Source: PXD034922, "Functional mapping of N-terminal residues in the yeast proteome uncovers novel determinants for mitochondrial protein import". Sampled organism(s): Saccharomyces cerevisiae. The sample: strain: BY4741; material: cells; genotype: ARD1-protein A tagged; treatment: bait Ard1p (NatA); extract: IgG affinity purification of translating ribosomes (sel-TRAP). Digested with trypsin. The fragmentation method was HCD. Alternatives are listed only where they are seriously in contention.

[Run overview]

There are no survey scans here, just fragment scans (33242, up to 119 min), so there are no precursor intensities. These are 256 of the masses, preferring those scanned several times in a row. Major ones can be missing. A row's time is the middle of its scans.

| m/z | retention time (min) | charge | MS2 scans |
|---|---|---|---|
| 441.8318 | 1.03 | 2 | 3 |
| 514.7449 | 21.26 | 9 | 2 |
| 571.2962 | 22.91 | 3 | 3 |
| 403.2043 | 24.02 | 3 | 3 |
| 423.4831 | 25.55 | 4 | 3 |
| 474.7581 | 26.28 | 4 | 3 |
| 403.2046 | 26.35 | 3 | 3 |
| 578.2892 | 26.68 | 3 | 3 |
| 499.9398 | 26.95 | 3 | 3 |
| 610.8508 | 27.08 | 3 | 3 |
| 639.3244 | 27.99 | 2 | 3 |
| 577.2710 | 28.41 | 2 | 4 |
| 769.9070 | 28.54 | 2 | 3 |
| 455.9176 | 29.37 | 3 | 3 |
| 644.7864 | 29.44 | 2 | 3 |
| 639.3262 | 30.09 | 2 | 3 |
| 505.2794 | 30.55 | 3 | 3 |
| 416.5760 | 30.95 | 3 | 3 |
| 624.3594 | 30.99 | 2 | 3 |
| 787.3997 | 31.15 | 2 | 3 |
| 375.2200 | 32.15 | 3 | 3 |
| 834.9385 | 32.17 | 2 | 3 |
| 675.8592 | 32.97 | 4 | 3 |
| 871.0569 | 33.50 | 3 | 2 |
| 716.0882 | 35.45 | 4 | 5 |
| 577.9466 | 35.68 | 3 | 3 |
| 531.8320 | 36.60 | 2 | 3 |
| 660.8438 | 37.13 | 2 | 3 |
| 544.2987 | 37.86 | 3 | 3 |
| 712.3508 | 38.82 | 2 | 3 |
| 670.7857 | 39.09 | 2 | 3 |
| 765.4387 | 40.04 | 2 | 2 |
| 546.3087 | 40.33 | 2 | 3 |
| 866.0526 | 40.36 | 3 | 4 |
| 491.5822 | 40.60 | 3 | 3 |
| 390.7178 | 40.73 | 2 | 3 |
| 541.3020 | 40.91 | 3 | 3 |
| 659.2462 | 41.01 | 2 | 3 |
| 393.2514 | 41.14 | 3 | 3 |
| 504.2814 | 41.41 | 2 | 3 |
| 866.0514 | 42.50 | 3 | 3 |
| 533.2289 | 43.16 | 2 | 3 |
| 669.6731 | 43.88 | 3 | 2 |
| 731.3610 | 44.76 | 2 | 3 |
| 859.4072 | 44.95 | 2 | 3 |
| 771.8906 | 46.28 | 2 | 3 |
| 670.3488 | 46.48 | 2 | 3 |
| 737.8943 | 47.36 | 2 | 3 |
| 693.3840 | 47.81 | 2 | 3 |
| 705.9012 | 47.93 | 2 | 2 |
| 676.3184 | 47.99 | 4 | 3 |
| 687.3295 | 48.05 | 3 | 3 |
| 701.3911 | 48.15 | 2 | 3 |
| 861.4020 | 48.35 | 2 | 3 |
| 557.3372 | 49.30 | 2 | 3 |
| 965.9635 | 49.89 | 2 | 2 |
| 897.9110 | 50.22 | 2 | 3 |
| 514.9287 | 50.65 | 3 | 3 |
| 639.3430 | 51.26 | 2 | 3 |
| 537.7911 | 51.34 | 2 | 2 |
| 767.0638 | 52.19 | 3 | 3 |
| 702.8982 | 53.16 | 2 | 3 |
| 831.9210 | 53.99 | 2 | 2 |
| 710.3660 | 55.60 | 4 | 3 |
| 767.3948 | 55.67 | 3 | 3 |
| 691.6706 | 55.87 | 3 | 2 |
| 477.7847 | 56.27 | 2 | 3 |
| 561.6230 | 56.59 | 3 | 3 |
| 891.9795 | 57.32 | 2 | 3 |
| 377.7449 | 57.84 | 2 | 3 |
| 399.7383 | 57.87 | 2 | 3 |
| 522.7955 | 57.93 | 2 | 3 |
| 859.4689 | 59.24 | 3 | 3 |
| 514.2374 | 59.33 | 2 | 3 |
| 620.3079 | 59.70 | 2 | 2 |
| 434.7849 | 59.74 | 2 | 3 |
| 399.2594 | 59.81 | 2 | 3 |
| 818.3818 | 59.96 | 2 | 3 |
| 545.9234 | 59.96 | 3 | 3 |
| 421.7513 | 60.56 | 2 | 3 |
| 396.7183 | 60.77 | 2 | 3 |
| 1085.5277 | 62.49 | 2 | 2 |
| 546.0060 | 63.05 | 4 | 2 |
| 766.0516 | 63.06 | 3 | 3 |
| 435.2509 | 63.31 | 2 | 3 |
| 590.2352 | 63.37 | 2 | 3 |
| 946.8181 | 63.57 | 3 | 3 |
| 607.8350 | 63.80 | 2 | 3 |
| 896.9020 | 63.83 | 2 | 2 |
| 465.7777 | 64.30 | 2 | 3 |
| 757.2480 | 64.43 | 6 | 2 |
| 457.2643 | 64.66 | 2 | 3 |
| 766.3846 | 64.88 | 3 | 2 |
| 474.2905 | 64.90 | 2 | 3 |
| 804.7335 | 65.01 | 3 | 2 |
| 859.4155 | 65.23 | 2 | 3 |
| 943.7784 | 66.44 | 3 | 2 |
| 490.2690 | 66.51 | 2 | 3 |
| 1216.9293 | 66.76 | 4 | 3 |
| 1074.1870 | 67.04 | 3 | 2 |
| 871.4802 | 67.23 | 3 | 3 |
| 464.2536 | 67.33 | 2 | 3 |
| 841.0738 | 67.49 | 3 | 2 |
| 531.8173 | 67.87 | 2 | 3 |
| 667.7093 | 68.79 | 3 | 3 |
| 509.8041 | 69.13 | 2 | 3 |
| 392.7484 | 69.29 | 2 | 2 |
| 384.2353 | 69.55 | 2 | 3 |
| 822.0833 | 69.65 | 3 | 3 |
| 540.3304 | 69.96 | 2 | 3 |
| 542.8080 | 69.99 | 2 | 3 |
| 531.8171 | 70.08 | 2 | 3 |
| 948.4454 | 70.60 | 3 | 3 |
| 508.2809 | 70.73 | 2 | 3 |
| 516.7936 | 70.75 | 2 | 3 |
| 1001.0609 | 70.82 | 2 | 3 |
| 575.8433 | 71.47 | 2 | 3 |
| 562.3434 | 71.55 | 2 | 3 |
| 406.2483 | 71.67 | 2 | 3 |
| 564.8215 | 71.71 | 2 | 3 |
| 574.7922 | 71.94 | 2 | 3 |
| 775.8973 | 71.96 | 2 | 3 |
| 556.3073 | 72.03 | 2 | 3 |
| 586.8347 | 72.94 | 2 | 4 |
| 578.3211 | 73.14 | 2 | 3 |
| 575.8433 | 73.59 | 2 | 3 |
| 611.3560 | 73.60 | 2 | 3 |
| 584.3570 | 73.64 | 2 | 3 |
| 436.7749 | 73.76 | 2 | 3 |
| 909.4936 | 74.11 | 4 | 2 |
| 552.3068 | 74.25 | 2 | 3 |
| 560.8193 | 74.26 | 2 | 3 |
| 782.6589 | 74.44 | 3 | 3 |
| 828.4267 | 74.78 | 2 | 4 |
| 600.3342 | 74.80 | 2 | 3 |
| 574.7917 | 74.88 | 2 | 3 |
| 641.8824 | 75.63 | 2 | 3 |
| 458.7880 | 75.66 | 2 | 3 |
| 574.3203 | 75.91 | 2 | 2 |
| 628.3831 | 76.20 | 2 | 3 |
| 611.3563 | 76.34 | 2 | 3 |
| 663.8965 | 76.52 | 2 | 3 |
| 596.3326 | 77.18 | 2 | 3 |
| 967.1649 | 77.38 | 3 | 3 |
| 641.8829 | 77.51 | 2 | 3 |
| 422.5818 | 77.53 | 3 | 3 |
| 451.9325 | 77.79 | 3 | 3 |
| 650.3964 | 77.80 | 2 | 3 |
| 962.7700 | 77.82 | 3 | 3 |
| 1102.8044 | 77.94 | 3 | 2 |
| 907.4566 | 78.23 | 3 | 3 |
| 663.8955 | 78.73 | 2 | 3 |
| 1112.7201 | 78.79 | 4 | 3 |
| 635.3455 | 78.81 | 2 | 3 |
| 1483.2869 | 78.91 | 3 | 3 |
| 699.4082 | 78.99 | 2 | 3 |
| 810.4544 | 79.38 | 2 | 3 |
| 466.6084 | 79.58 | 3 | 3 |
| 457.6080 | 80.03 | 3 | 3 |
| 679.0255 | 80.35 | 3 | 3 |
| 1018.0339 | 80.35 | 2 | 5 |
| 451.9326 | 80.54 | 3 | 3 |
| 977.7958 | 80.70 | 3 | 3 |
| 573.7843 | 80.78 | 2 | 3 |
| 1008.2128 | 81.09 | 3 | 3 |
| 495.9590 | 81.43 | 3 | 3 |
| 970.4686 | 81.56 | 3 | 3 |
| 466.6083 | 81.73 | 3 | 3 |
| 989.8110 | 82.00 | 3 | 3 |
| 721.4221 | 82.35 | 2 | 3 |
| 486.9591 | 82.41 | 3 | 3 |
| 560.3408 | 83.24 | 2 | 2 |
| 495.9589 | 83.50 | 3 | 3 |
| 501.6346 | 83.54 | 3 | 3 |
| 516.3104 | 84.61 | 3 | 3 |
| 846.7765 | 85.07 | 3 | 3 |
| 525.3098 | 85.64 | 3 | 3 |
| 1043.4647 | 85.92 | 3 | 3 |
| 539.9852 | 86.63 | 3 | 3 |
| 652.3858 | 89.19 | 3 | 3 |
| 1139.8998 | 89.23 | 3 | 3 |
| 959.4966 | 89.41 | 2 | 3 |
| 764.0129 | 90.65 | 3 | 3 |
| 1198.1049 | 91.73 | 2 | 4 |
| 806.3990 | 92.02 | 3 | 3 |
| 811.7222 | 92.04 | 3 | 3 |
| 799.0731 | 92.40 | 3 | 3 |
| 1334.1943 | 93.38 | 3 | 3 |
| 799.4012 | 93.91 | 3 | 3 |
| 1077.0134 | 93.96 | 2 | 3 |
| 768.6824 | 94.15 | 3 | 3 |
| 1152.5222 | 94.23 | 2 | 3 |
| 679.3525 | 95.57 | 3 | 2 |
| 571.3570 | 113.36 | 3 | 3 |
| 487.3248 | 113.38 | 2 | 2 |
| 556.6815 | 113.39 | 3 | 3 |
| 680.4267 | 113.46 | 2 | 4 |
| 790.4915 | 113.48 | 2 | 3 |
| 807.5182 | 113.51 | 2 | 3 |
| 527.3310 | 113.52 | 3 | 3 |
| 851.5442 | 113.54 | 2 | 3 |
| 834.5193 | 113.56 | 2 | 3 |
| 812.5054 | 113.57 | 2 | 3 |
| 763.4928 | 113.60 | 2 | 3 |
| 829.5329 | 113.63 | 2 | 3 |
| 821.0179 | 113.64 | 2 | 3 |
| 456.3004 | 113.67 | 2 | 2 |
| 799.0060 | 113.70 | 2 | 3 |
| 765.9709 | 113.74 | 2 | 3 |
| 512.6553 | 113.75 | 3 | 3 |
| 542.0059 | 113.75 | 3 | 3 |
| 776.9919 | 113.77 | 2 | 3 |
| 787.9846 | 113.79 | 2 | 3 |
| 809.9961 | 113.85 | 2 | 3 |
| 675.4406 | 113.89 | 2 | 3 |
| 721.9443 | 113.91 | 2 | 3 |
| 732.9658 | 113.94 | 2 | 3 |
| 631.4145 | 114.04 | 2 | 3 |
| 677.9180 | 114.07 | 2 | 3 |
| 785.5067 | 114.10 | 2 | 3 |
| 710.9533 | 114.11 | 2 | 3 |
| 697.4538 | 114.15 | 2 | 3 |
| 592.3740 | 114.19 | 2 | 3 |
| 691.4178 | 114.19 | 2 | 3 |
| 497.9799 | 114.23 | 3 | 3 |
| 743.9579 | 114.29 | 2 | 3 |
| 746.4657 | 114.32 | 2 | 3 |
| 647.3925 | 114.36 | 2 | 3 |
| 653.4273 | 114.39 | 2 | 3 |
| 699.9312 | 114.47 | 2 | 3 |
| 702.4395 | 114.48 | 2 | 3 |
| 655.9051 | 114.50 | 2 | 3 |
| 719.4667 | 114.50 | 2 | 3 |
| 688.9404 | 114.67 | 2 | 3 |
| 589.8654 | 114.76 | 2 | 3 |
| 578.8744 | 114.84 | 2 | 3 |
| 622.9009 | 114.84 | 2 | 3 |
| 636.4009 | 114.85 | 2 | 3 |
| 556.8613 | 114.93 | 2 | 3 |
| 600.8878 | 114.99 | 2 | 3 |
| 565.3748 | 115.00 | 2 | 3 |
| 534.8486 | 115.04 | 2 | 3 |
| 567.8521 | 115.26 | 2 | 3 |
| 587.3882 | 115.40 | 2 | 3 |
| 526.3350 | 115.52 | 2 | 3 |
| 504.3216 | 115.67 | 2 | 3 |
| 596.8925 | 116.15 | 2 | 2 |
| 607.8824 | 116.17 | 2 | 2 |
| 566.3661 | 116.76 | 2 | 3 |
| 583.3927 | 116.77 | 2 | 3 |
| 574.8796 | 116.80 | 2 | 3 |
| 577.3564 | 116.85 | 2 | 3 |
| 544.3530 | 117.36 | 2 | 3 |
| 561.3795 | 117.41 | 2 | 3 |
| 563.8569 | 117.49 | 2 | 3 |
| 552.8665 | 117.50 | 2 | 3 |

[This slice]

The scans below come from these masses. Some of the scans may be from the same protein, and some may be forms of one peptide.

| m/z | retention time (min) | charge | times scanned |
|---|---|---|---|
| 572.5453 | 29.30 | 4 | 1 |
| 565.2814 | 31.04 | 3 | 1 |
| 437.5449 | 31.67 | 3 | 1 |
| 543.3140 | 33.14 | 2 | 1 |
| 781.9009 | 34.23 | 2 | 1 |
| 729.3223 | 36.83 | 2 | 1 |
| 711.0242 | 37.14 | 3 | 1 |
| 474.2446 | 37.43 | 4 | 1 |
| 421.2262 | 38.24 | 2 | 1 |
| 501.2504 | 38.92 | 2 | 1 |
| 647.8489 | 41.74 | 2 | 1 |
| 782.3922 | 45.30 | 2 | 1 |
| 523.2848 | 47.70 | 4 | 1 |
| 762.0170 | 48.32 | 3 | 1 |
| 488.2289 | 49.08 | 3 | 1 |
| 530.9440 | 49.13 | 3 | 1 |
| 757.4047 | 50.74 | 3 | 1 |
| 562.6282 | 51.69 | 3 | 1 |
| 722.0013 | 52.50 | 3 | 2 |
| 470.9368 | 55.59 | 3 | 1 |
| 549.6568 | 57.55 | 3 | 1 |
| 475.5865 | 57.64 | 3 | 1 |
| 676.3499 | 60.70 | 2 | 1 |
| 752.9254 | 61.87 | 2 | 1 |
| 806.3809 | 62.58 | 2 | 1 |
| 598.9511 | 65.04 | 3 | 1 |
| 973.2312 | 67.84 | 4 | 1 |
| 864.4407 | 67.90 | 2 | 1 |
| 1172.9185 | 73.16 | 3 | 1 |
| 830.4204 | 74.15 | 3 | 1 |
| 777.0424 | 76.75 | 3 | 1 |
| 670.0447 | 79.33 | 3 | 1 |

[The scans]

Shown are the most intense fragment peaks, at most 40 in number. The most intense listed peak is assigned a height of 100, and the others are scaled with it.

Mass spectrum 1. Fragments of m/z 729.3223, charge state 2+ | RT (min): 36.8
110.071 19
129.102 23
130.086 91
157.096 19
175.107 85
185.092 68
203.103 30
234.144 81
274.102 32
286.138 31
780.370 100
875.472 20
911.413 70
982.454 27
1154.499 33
Annotation:
mz,ion
129.102,y1-H2O
130.086,y1-NH3
175.107,a2
185.092,b2-H2O
203.103,b2
234.144,y2
274.102,internal TGD
286.138,b3-H2O
780.370,y7
911.413,y8
982.454,y9
1154.499,y11
Peptide call: TTTGDAMGMNMISK (very likely)

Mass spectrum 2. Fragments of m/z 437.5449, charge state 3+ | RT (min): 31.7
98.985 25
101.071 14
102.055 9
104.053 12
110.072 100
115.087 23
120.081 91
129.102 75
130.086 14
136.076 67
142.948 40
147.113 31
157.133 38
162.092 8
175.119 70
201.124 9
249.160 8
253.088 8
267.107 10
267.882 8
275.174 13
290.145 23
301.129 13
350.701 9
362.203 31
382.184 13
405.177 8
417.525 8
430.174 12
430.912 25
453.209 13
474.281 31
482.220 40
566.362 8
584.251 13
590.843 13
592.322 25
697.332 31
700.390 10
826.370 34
Annotation:
mz,ion
102.055,immonium E
104.053,immonium M
110.072,immonium H
136.076,immonium Y
157.133,a2
175.119,y1
267.107,internal HE
290.145,y2
301.129,internal YH
405.177,y6-NH3++
430.174,internal YHE
453.209,y3
482.220,y7++
584.251,y4
697.332,y5
826.370,y6
Peptide call: ALYHELMYDR (near certain)

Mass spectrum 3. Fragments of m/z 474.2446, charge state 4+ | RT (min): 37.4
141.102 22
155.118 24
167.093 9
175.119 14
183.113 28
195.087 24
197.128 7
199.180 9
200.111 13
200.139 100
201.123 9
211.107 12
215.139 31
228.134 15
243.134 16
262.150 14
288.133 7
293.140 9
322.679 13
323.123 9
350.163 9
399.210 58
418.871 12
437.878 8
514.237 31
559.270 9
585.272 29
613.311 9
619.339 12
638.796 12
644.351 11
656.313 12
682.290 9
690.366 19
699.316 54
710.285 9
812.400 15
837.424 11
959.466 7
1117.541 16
Annotation:
mz,ion
167.093,internal GH-CO
175.119,y1
195.087,internal GH
200.111,y3++
200.139,a2
211.107,b2-NH3
215.139,internal IE-CO
228.134,b2
243.134,internal IE
262.150,y2
293.140,y5++
350.163,y6++
399.210,y3
418.871,y11+++
437.878,y12+++
514.237,y4
559.270,y10++
585.272,y5
656.313,y12++
682.290,y6-NH3
699.316,y6
812.400,y7
959.466,y8
1117.541,y10
Peptide call: NIELIGHGTFLNADHSR (near certain)

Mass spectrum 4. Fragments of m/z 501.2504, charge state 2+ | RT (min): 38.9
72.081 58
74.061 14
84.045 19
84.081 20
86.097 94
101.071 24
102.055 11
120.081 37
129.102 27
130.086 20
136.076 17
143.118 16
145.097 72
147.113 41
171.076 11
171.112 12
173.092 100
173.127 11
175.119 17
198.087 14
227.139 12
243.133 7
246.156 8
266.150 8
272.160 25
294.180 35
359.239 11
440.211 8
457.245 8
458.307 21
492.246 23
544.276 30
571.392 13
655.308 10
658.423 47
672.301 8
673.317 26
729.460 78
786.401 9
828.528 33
Annotation:
mz,ion
84.045,immonium E-H2O
84.081,immonium K-NH3
86.097,immonium L/I
101.071,a1
102.055,immonium E
120.081,immonium F
129.102,y1-H2O
130.086,y1-NH3
136.076,immonium Y
147.113,y1
198.087,b2-H2O
294.180,y2
440.211,b4-H2O
457.245,y3
492.246,precursor-H2O++
544.276,y4
655.308,y5-H2O
673.317,y5
786.401,y6
Peptide call: QSLESYFK (near certain)

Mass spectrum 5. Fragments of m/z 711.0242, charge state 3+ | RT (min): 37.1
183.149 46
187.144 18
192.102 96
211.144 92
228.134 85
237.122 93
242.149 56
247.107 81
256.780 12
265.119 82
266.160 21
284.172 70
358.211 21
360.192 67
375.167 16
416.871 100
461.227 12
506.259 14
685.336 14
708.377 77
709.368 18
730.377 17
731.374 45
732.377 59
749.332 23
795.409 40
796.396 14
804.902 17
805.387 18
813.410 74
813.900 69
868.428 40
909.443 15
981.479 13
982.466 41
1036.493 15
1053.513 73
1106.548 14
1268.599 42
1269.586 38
Annotation:
mz,ion
183.149,internal PL-CO
211.144,internal PL
237.122,a2
242.149,internal IQ
247.107,b2-H2O
265.119,b2
266.160,y2-H2O
284.172,y2
358.211,internal PLF
360.192,b3-H2O
506.259,b4
708.377,y6
795.409,y7
804.902,y15-NH3++
813.410,y15++
868.428,y16-H2O++
909.443,y8
1036.493,y10-NH3
1053.513,y10
1268.599,y12
Peptide call: YTIQPLFSQGSNSPNNVHK (very likely)

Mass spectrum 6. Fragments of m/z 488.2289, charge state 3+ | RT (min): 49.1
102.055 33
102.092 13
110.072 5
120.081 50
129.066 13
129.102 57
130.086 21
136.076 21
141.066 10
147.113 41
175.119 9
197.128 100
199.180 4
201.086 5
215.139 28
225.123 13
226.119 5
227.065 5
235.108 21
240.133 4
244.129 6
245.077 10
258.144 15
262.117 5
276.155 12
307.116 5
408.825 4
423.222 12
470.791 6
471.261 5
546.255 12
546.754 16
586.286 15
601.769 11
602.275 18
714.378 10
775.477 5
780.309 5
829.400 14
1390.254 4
Annotation:
mz,ion
102.055,a1
120.081,immonium F
129.102,y1-H2O
130.086,y1-NH3
136.076,immonium Y
147.113,y1
215.139,a2
225.123,b2-H2O
227.065,internal ED-H2O
244.129,internal DK
245.077,internal ED
258.144,y2-H2O
276.155,y2
423.222,y3
546.255,y8++
546.754,y8++ 13C
586.286,y4
601.769,y9-H2O++
714.378,y5
829.400,y6
Peptide call: ELEDFDKYFEK (near certain)

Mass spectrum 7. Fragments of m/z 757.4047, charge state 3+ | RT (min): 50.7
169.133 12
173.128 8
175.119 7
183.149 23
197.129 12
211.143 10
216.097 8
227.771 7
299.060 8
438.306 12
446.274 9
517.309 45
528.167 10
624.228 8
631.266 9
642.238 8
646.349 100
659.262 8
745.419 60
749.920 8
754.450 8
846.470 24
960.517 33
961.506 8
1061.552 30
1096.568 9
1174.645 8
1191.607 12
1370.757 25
Annotation:
mz,ion
169.133,internal PV-CO
175.119,y1
197.129,internal PV
216.097,internal TN
438.306,internal IKPV
446.274,y4
517.309,y5
528.167,b6-H2O
631.266,a7
642.238,b7-NH3
646.349,y6
659.262,b7
745.419,y7
749.920,y14++
846.470,y8
960.517,y9
1061.552,y10
1096.568,b11
1174.645,y11
1370.757,y13
Peptide call: SGNDDGLIKPVITNTVEASALR (near certain)

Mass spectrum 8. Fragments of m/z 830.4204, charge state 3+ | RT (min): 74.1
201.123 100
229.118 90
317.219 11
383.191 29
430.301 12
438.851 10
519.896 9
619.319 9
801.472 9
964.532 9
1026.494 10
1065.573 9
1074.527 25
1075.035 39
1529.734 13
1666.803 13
Annotation:
mz,ion
201.123,a2
229.118,b2
317.219,y3
383.191,internal PVAD
430.301,y4
619.319,internal PVADVH
801.472,y7
964.532,y8
1065.573,y9
1074.527,y19++
1075.035,y19++ 13C
1529.734,y13
1666.803,y14
Peptide call: DLIPVADVHSDDFTYEEILGLK (very likely)

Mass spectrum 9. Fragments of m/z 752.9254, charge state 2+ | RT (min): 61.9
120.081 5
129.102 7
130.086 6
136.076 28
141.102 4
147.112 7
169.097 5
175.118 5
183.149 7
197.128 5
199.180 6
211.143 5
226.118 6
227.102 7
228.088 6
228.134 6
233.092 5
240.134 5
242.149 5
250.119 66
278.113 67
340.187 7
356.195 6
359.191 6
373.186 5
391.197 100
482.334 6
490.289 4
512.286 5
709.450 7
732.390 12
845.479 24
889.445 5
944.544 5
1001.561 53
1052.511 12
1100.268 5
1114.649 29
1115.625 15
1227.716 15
Annotation:
mz,ion
129.102,y1-H2O
130.086,y1-NH3
136.076,immonium Y
147.112,y1
228.134,internal LN
242.149,internal QI
250.119,a2
278.113,b2
356.195,internal LNQ
359.191,y3-H2O
373.186,b3-H2O
391.197,b3
490.289,y4
732.390,y6
845.479,y7
944.544,y8
1001.561,y9
1114.649,y10
1227.716,y11
Peptide call: NYLIGVLNQIETK (near certain)

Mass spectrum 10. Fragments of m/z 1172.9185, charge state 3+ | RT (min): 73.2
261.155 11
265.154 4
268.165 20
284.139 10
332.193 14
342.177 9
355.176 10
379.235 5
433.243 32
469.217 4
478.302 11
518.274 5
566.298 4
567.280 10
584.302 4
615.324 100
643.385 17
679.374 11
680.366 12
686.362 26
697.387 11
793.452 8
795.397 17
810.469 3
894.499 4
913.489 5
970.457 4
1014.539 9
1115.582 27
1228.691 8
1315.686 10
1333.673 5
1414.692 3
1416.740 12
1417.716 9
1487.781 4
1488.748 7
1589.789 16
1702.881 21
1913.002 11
Annotation:
mz,ion
261.155,y2
284.139,internal PW
332.193,y3
342.177,internal LNN
355.176,internal APW
469.217,internal PWAN
518.274,y4
566.298,b5-H2O
567.280,b5-NH3
584.302,b5
615.324,y5
679.374,b6-H2O
680.366,b6-NH3
686.362,y6
697.387,b6
793.452,b7-NH3
810.469,b7
894.499,b8-NH3
913.489,y8
1014.539,y9
1115.582,y10
1315.686,y12
1414.692,b13
1416.740,y13
1487.781,y14
1702.881,y16
Peptide call: ELLNNILTGDTETPSSENTATSITTNLAPWANK (near certain)

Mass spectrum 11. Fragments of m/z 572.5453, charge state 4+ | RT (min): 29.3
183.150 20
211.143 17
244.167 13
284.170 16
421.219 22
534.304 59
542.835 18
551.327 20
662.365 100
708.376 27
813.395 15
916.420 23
Relative to scan 5, this peptide measures about 156.10 Da heavier. The peaks in common include scan 5's y2, y6 and y15++. Shifted by that mass: scan 5's b2 to 421.219 (b3 here), b4 to 662.365 (b5 here).
Annotation:
mz,ion
183.150,internal PL-CO
211.143,internal PL
284.170,y2
421.219,b3
534.304,b4
662.365,b5
708.376,y6
813.395,y15++
Peptide call: RYTIQPLFSQGSNSPNNVHK (very likely)

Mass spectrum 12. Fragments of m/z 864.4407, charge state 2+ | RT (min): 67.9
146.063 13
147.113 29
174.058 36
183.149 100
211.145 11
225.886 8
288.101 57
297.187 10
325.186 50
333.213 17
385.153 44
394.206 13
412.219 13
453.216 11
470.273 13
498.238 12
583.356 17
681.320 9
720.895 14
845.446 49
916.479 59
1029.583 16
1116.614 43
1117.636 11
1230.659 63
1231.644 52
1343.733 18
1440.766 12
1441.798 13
Annotation:
mz,ion
146.063,a1
147.113,y1
174.058,b1
183.149,internal PI-CO
211.145,internal PI
288.101,b2
325.186,internal NPI
333.213,y3
385.153,b3
412.219,internal PINS
470.273,y4
498.238,b4
583.356,y5
720.895,y13++
845.446,y7
916.479,y8
1029.583,y9
1116.614,y10
1230.659,y11
1343.733,y12
Peptide call: [Acetyl]-MNPINSLAFDLHSVK (near certain)

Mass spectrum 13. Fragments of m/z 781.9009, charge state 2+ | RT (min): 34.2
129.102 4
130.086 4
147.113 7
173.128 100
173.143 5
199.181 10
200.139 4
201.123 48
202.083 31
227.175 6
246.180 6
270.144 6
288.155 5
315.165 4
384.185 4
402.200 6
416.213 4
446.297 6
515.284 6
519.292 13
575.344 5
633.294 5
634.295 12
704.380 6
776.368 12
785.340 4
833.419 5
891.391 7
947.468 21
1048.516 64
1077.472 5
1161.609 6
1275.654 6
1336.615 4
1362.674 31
Annotation:
mz,ion
129.102,y1-H2O
130.086,y1-NH3
147.113,y1
173.128,a2
201.123,b2
202.083,internal SN
246.180,y2
270.144,b3-H2O
288.155,b3
315.165,internal SNI
384.185,b4-H2O
402.200,b4
416.213,internal SNIT
446.297,y4
515.284,b5
575.344,y5
704.380,y6
833.419,y7
947.468,y8
1048.516,y9
1161.609,y10
1275.654,y11
1362.674,y12
Peptide call: TVSNITNEEESIVK (near certain)

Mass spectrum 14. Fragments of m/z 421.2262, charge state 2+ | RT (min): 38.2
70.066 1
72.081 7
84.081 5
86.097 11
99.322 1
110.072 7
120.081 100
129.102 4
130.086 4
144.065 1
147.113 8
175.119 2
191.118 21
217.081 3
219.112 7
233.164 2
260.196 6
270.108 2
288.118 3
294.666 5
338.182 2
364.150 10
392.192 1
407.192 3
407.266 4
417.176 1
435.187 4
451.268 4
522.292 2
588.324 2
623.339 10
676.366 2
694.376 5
Annotation:
mz,ion
84.081,immonium K-NH3
86.097,immonium L/I
120.081,immonium F
129.102,y1-H2O
130.086,y1-NH3
147.113,y1
191.118,a2
217.081,internal TD
219.112,b2
260.196,y2
270.108,internal ATD-H2O
288.118,internal ATD
364.150,internal TDF
407.192,a4
407.266,y3
417.176,b4-H2O
435.187,b4
522.292,y4
623.339,y5
676.366,y6-H2O
694.376,y6
Peptide call: FATDFIK (near certain)

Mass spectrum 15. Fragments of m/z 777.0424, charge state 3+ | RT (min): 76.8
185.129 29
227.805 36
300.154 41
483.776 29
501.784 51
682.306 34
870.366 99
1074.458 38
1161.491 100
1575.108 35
Annotation:
mz,ion
185.129,b2
300.154,b3
682.306,y6
870.366,y8
1074.458,y10
1161.491,y11
Peptide call: LADISAIEQNLSGFGMDFSGEK (very likely)

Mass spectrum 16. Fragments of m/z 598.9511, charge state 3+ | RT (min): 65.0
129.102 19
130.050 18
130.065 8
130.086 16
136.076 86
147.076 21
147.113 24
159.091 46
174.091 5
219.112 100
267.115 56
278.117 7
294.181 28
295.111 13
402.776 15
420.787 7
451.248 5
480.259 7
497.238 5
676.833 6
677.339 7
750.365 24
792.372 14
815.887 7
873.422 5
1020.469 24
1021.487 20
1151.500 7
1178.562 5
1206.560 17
Annotation:
mz,ion
129.102,y1-H2O
130.086,y1-NH3
136.076,immonium Y
147.113,y1
159.091,immonium W
267.115,a2
294.181,y2
295.111,b2
480.259,y3
676.833,y10++
677.339,y10++ 13C
750.365,y11++
815.887,y12++
Peptide call: YMFFRPEDVEWFK picked at isotope +1 (near certain)

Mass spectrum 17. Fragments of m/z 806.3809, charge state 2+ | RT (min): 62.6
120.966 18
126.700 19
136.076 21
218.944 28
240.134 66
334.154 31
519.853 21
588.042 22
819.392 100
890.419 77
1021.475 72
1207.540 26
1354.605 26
Annotation:
mz,ion
240.134,b3-H2O
334.154,internal FW
819.392,y7
890.419,b8
1021.475,y9
1207.540,y10
1354.605,y11
Peptide call: GTVFWMAPEMVDTK (very likely)

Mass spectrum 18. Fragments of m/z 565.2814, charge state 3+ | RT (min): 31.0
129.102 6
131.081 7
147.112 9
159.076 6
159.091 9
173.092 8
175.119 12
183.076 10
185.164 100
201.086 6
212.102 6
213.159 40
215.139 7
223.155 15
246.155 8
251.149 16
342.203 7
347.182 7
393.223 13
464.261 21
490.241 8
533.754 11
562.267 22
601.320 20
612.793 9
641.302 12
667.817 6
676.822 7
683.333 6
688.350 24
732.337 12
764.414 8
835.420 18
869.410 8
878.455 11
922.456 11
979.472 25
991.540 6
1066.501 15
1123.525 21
Annotation:
mz,ion
131.081,internal GT-CO
159.076,internal GT
173.092,internal EA-CO
175.119,y1
183.076,internal EA-H2O
185.164,a2
201.086,internal EA
213.159,b2
246.155,y2
342.203,b3
393.223,y3
464.261,y4
490.241,y9++
533.754,y10++
562.267,y11++
601.320,y5
612.793,y12++
641.302,y13++
667.817,y14-H2O++
676.822,y14++
688.350,y6
732.337,y15-H2O++
835.420,y7
922.456,y8
979.472,y9
1066.501,y10
1123.525,y11
Peptide call: VIEAGTGSGSFSHAFAR (near certain)

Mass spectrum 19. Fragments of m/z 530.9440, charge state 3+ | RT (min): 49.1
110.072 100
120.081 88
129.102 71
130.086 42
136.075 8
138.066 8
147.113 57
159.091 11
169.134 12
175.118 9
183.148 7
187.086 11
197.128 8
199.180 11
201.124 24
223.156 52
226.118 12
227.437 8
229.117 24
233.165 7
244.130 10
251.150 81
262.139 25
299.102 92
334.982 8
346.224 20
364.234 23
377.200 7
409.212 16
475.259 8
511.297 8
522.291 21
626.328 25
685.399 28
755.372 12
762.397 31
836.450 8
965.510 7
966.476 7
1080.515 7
Annotation:
mz,ion
110.072,immonium H
120.081,immonium F
129.102,y1-H2O
130.086,y1-NH3
147.113,y1
223.156,a2
244.130,y2-H2O
251.150,b2
262.139,y2
346.224,b3-H2O
364.234,b3
409.212,y3
511.297,b4
522.291,y4
626.328,b5
755.372,b6
836.450,y7
1080.515,y9
Peptide call: HLIFDEADKLFDK (near certain)

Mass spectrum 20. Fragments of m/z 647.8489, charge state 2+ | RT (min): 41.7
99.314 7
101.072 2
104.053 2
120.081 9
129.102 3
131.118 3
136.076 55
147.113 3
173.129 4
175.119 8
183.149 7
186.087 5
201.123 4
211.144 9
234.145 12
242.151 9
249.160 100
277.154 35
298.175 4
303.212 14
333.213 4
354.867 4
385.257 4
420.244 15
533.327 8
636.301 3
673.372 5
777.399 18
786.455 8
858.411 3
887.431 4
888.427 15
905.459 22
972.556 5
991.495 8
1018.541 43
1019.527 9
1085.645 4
Annotation:
mz,ion
101.072,immonium Q
129.102,y1-H2O
136.076,immonium Y
147.113,y1
173.129,internal LS-CO
201.123,internal LS
234.145,y2
242.151,internal LQ
249.160,a2
277.154,b2
333.213,y3
420.244,y4
533.327,y5
777.399,y7
888.427,y8-NH3
905.459,y8
1018.541,y9
Peptide call: YILQEDLSVSK (near certain)

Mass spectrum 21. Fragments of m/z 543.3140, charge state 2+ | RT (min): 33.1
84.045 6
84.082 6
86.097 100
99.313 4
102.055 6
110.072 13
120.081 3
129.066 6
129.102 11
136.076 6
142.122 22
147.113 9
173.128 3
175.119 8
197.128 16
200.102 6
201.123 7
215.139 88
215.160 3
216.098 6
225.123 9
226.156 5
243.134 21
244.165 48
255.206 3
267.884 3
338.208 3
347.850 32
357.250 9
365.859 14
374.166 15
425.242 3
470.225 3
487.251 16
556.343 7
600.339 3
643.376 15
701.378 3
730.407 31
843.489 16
Annotation:
mz,ion
84.045,immonium E-H2O
84.082,immonium K-NH3
86.097,immonium L/I
102.055,a1
129.102,y1-H2O
147.113,y1
173.128,internal LS-CO
200.102,internal AQ
201.123,internal LS
215.139,a2
225.123,b2-H2O
226.156,y2-H2O
243.134,b2
244.165,y2
338.208,b3-H2O
357.250,y3
374.166,internal SSAQ
425.242,b4-H2O
556.343,y5
643.376,y6
730.407,y7
843.489,y8
Peptide call: EILSSAQIPK (near certain)

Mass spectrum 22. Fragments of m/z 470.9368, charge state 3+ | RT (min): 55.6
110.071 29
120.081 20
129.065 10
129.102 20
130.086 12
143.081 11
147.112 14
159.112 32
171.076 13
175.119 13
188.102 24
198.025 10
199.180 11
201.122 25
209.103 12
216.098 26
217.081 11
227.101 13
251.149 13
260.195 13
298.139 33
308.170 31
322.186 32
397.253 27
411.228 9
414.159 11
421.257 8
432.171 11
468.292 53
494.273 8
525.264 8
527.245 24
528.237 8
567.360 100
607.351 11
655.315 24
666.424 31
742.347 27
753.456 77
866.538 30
Annotation:
mz,ion
110.071,immonium H
129.102,y1-H2O
130.086,y1-NH3
147.112,y1
188.102,a2
201.122,internal LS
209.103,internal AH
216.098,b2
217.081,internal TD
251.149,internal HL
260.195,y2
308.170,internal VAH
322.186,internal AHL
397.253,y3
414.159,b4-H2O
432.171,b4
468.292,y4
527.245,b5-H2O
567.360,y5
666.424,y6
753.456,y7
866.538,y8
Peptide call: NTTDLLSVVAHLK (near certain)

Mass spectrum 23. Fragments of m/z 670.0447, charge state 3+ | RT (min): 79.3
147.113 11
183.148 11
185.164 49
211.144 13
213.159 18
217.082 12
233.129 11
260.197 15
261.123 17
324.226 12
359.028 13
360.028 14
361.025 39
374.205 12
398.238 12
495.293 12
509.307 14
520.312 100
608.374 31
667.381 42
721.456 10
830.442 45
Annotation:
mz,ion
147.113,y1
183.148,internal PL-CO
185.164,a2
211.144,internal PL
213.159,b2
217.082,internal SE
233.129,internal PY-CO
260.197,y2
261.123,internal PY
324.226,internal PLL
374.205,internal PYL
398.238,b4
495.293,b5
520.312,y4
608.374,b6
667.381,y5
721.456,b7
830.442,y6
Peptide call: VIANPLLLSEQYFPYLK (near certain)

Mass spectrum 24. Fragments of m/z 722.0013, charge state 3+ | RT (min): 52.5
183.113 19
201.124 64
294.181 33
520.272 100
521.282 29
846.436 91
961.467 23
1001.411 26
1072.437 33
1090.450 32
Annotation:
mz,ion
201.124,a2
294.181,y2
520.272,y4
846.436,y7
961.467,y8
1001.411,b8-H2O
1072.437,b9-H2O
1090.450,b9
Peptide call: EVFEDHDFAIDPTQPEFK (very likely)

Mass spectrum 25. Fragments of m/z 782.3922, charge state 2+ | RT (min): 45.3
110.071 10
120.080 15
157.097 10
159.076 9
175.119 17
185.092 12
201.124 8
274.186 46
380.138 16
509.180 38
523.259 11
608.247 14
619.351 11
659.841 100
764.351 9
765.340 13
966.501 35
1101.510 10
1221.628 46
Annotation:
mz,ion
120.080,immonium F
157.097,internal SP-CO
159.076,b2
175.119,y1
185.092,internal SP
201.124,internal SI
619.351,y5
659.841,y12++
764.351,b9-H2O
966.501,y8
1221.628,y11
Peptide call: SASPPASPSYPSIFR (very likely)

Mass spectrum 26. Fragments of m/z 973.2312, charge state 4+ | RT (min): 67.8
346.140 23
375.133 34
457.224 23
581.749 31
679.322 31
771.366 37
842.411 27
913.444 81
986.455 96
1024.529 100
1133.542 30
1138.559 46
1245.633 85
Annotation:
mz,ion
375.133,internal MQD
457.224,b9++
771.366,b7
842.411,b8
913.444,b9
1024.529,y9
1138.559,y10
1245.633,y22++
Peptide call: AMKDPEVAAIMQDPVMQSILQQAQQNPAALQEHMK (toss-up)

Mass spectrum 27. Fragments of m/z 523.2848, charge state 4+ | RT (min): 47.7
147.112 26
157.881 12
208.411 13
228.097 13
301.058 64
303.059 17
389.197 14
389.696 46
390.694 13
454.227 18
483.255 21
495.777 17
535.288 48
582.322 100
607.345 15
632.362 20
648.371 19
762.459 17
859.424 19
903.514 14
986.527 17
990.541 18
Annotation:
mz,ion
147.112,y1
454.227,internal PEGAV
483.255,b5
495.777,y9++
582.322,b6
607.345,y11-H2O++
632.362,y5
859.424,b8
903.514,y8
990.541,y9
Peptide call: KPEGAVYNQISSALEDLKK (very likely)

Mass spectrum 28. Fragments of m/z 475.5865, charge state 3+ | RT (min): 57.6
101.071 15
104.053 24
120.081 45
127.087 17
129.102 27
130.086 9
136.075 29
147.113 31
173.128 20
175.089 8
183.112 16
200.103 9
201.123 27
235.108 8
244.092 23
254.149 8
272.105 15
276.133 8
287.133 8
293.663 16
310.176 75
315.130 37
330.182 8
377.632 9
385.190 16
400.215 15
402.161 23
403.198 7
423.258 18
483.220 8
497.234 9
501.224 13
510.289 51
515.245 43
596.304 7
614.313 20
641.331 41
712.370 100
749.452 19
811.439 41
Annotation:
mz,ion
101.071,immonium Q
104.053,immonium M
129.102,y1-H2O
130.086,y1-NH3
136.075,immonium Y
147.113,y1
173.128,a2
183.112,b2-H2O
200.103,internal AQ
201.123,b2
244.092,internal QD
254.149,b3-H2O
287.133,internal SAQ
310.176,y2
315.130,internal AQD
400.215,b4
402.161,internal SAQD
403.198,internal AMSL
423.258,y3
497.234,b5-H2O
510.289,y4
515.245,b5
596.304,b6-H2O
614.313,b6
641.331,y5
712.370,y6
811.439,y7
Peptide call: LSAQDVVAMSLYK (near certain)

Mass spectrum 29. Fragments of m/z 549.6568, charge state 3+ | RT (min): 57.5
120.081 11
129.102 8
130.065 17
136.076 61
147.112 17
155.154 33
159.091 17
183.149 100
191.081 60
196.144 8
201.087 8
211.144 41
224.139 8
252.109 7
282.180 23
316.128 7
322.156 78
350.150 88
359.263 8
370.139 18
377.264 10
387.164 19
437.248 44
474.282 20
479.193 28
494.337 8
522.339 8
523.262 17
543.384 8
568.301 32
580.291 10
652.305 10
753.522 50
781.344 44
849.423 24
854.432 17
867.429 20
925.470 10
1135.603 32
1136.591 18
Annotation:
mz,ion
129.102,y1-H2O
147.112,y1
252.109,b2
359.263,y3
377.264,y7++
523.262,b5
543.384,y5
652.305,b6
753.522,y7
781.344,b7
Peptide call: HNSIAEEIPIAIVLK (near certain)

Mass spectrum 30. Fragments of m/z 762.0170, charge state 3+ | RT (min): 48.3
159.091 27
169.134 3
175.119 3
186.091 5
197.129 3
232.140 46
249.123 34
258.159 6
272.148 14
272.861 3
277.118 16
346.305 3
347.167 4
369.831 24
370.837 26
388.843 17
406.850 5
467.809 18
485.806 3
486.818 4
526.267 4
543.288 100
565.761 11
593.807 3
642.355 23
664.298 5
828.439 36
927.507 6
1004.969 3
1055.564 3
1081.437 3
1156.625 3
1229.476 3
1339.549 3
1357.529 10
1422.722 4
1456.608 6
Annotation:
mz,ion
159.091,immonium W
169.134,internal VP-CO
175.119,y1
197.129,internal VP
232.140,y2
249.123,a2
272.148,y5++
277.118,b2
347.167,y3
526.267,y5-NH3
543.288,y5
642.355,y6
828.439,y7
927.507,y8
1055.564,y9
1156.625,y10
1229.476,b10
1357.529,b11
1422.722,y12
1456.608,b12
Peptide call: FEDGSYYHETQVWVPVDGR (near certain)

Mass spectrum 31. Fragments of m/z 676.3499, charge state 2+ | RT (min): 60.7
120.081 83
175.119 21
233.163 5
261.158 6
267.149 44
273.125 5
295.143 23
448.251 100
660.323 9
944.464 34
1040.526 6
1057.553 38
Annotation:
mz,ion
120.081,immonium F
175.119,y1
233.163,internal FL-CO
261.158,internal FL
267.149,a2
295.143,b2
660.323,y5
944.464,y8
1040.526,y9-NH3
1057.553,y9
Peptide call: FFLGNLNNWAR (very likely)

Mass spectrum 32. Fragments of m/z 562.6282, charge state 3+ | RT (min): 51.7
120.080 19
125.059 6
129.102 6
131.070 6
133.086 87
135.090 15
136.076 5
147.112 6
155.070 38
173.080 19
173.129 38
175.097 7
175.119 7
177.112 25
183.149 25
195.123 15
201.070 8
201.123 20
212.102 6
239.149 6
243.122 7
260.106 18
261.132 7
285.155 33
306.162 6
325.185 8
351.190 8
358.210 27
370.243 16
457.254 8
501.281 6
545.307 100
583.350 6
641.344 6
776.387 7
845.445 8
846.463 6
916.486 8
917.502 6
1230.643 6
Relative to scan 12, the neutral mass is about 42.00 Da lighter. The peaks in common include scan 12's y1, y5, y7, y8 and y11.
Annotation:
mz,ion
120.080,immonium F
129.102,y1-H2O
147.112,y1
583.350,y5
845.445,y7
916.486,y8
1230.643,y11
Peptide call: MNPINSLAFDLHSVK (very likely)

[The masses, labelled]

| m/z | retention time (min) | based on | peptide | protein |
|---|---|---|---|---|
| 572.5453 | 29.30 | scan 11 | RYTIQPLFSQGSNSPNNVHK | TSR1 |
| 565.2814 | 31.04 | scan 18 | VIEAGTGSGSFSHAFAR | GCD14 |
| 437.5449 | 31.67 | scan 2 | ALYHELMYDR | ROK1 |
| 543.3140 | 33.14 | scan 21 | EILSSAQIPK | SYH1 |
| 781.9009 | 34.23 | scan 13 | TVSNITNEEESIVK | SYH1 |
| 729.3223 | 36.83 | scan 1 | TTTGDAMGMNMISK | HMG1 (or a close relative) |
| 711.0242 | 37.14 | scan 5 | YTIQPLFSQGSNSPNNVHK | TSR1 |
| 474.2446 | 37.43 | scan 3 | NIELIGHGTFLNADHSR | TSR1 |
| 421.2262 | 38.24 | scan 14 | FATDFIK | SYH1 |
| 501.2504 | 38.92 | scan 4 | QSLESYFK | TSR1 |
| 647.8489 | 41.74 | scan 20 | YILQEDLSVSK | HMG1 |
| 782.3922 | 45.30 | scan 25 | SASPPASPSYPSIFR | BCK1 |
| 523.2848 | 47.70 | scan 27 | KPEGAVYNQISSALEDLKK | SYH1 |
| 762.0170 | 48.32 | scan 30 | FEDGSYYHETQVWVPVDGR | SYH1 |
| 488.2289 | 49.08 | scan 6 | ELEDFDKYFEK | ESF1 |
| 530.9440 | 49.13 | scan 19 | HLIFDEADKLFDK | ROK1 |
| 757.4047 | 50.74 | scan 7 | SGNDDGLIKPVITNTVEASALR | ROK1 |
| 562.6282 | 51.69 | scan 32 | MNPINSLAFDLHSVK | SYH1 |
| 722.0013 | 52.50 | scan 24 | EVFEDHDFAIDPTQPEFK | ESF1 |
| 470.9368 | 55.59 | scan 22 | NTTDLLSVVAHLK | SEC1 |
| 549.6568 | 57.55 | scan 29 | HNSIAEEIPIAIVLK | RET1 |
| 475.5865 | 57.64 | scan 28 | LSAQDVVAMSLYK | TSR1 |
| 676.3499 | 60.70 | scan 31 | FFLGNLNNWAR | TAF6 |
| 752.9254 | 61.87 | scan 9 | NYLIGVLNQIETK | SEC1 |
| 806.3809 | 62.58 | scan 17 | GTVFWMAPEMVDTK | BCK1 |
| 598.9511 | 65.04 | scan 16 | YMFFRPEDVEWFK picked at isotope +1 | TSR1 |
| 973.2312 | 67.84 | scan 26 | AMKDPEVAAIMQDPVMQSILQQAQQNPAALQEHMK (uncertain) | STI1, if the peptide is right |
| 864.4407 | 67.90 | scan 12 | [Acetyl]-MNPINSLAFDLHSVK | SYH1 |
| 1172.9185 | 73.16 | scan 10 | ELLNNILTGDTETPSSENTATSITTNLAPWANK | SYH1 |
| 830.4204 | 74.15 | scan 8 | DLIPVADVHSDDFTYEEILGLK | SYH1 |
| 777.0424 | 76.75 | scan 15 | LADISAIEQNLSGFGMDFSGEK | SEC1 |
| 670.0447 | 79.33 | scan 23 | VIANPLLLSEQYFPYLK | SEC1 |

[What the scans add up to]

- Scans 1 and 20: 2 peptides of 3-hydroxy-3-methylglutaryl-coenzyme A reductase 1 (HMG1, P12683). These scans cover residues 135-145 and 804-817 of its 1054 residues. 1 of the peptides could also come from a close relative.
- Scans 2, 7 and 19: 3 peptides of ATP-dependent RNA helicase ROK1 (ROK1, P45818). These scans cover residues 80-101, 276-288 and 387-396 of its 564 residues.
- Scans 3, 4, 5, 11, 16 and 28: 6 peptides of Ribosome biogenesis protein TSR1 (TSR1, Q07381). These scans cover residues 210-217, 622-641, 679-695, 719-731 and 763-775 of its 788 residues.
- Scans 6 and 24: 2 peptides of Pre-rRNA-processing protein ESF1 (ESF1, Q06344). These scans cover residues 68-78 and 552-569 of its 628 residues.
- Scans 8, 10, 12, 13, 14, 21, 27, 30 and 32: 8 peptides of SMY2 homolog 2 (SYH1, Q02875). These scans cover residues 1-15, 249-289, 345-358, 479-530, 556-565 and 801-807 of its 849 residues.
- Scans 9, 15, 22 and 23: 4 peptides of Protein transport protein SEC1 (SEC1, P30619). These scans cover residues 10-22, 347-359, 387-408 and 524-540 of its 724 residues.
- Scans 17 and 25: 2 peptides of Serine/threonine-protein kinase BCK1/SLK1/SSP31 (BCK1, Q01389). These scans cover residues 342-356 and 1341-1354 of its 1478 residues.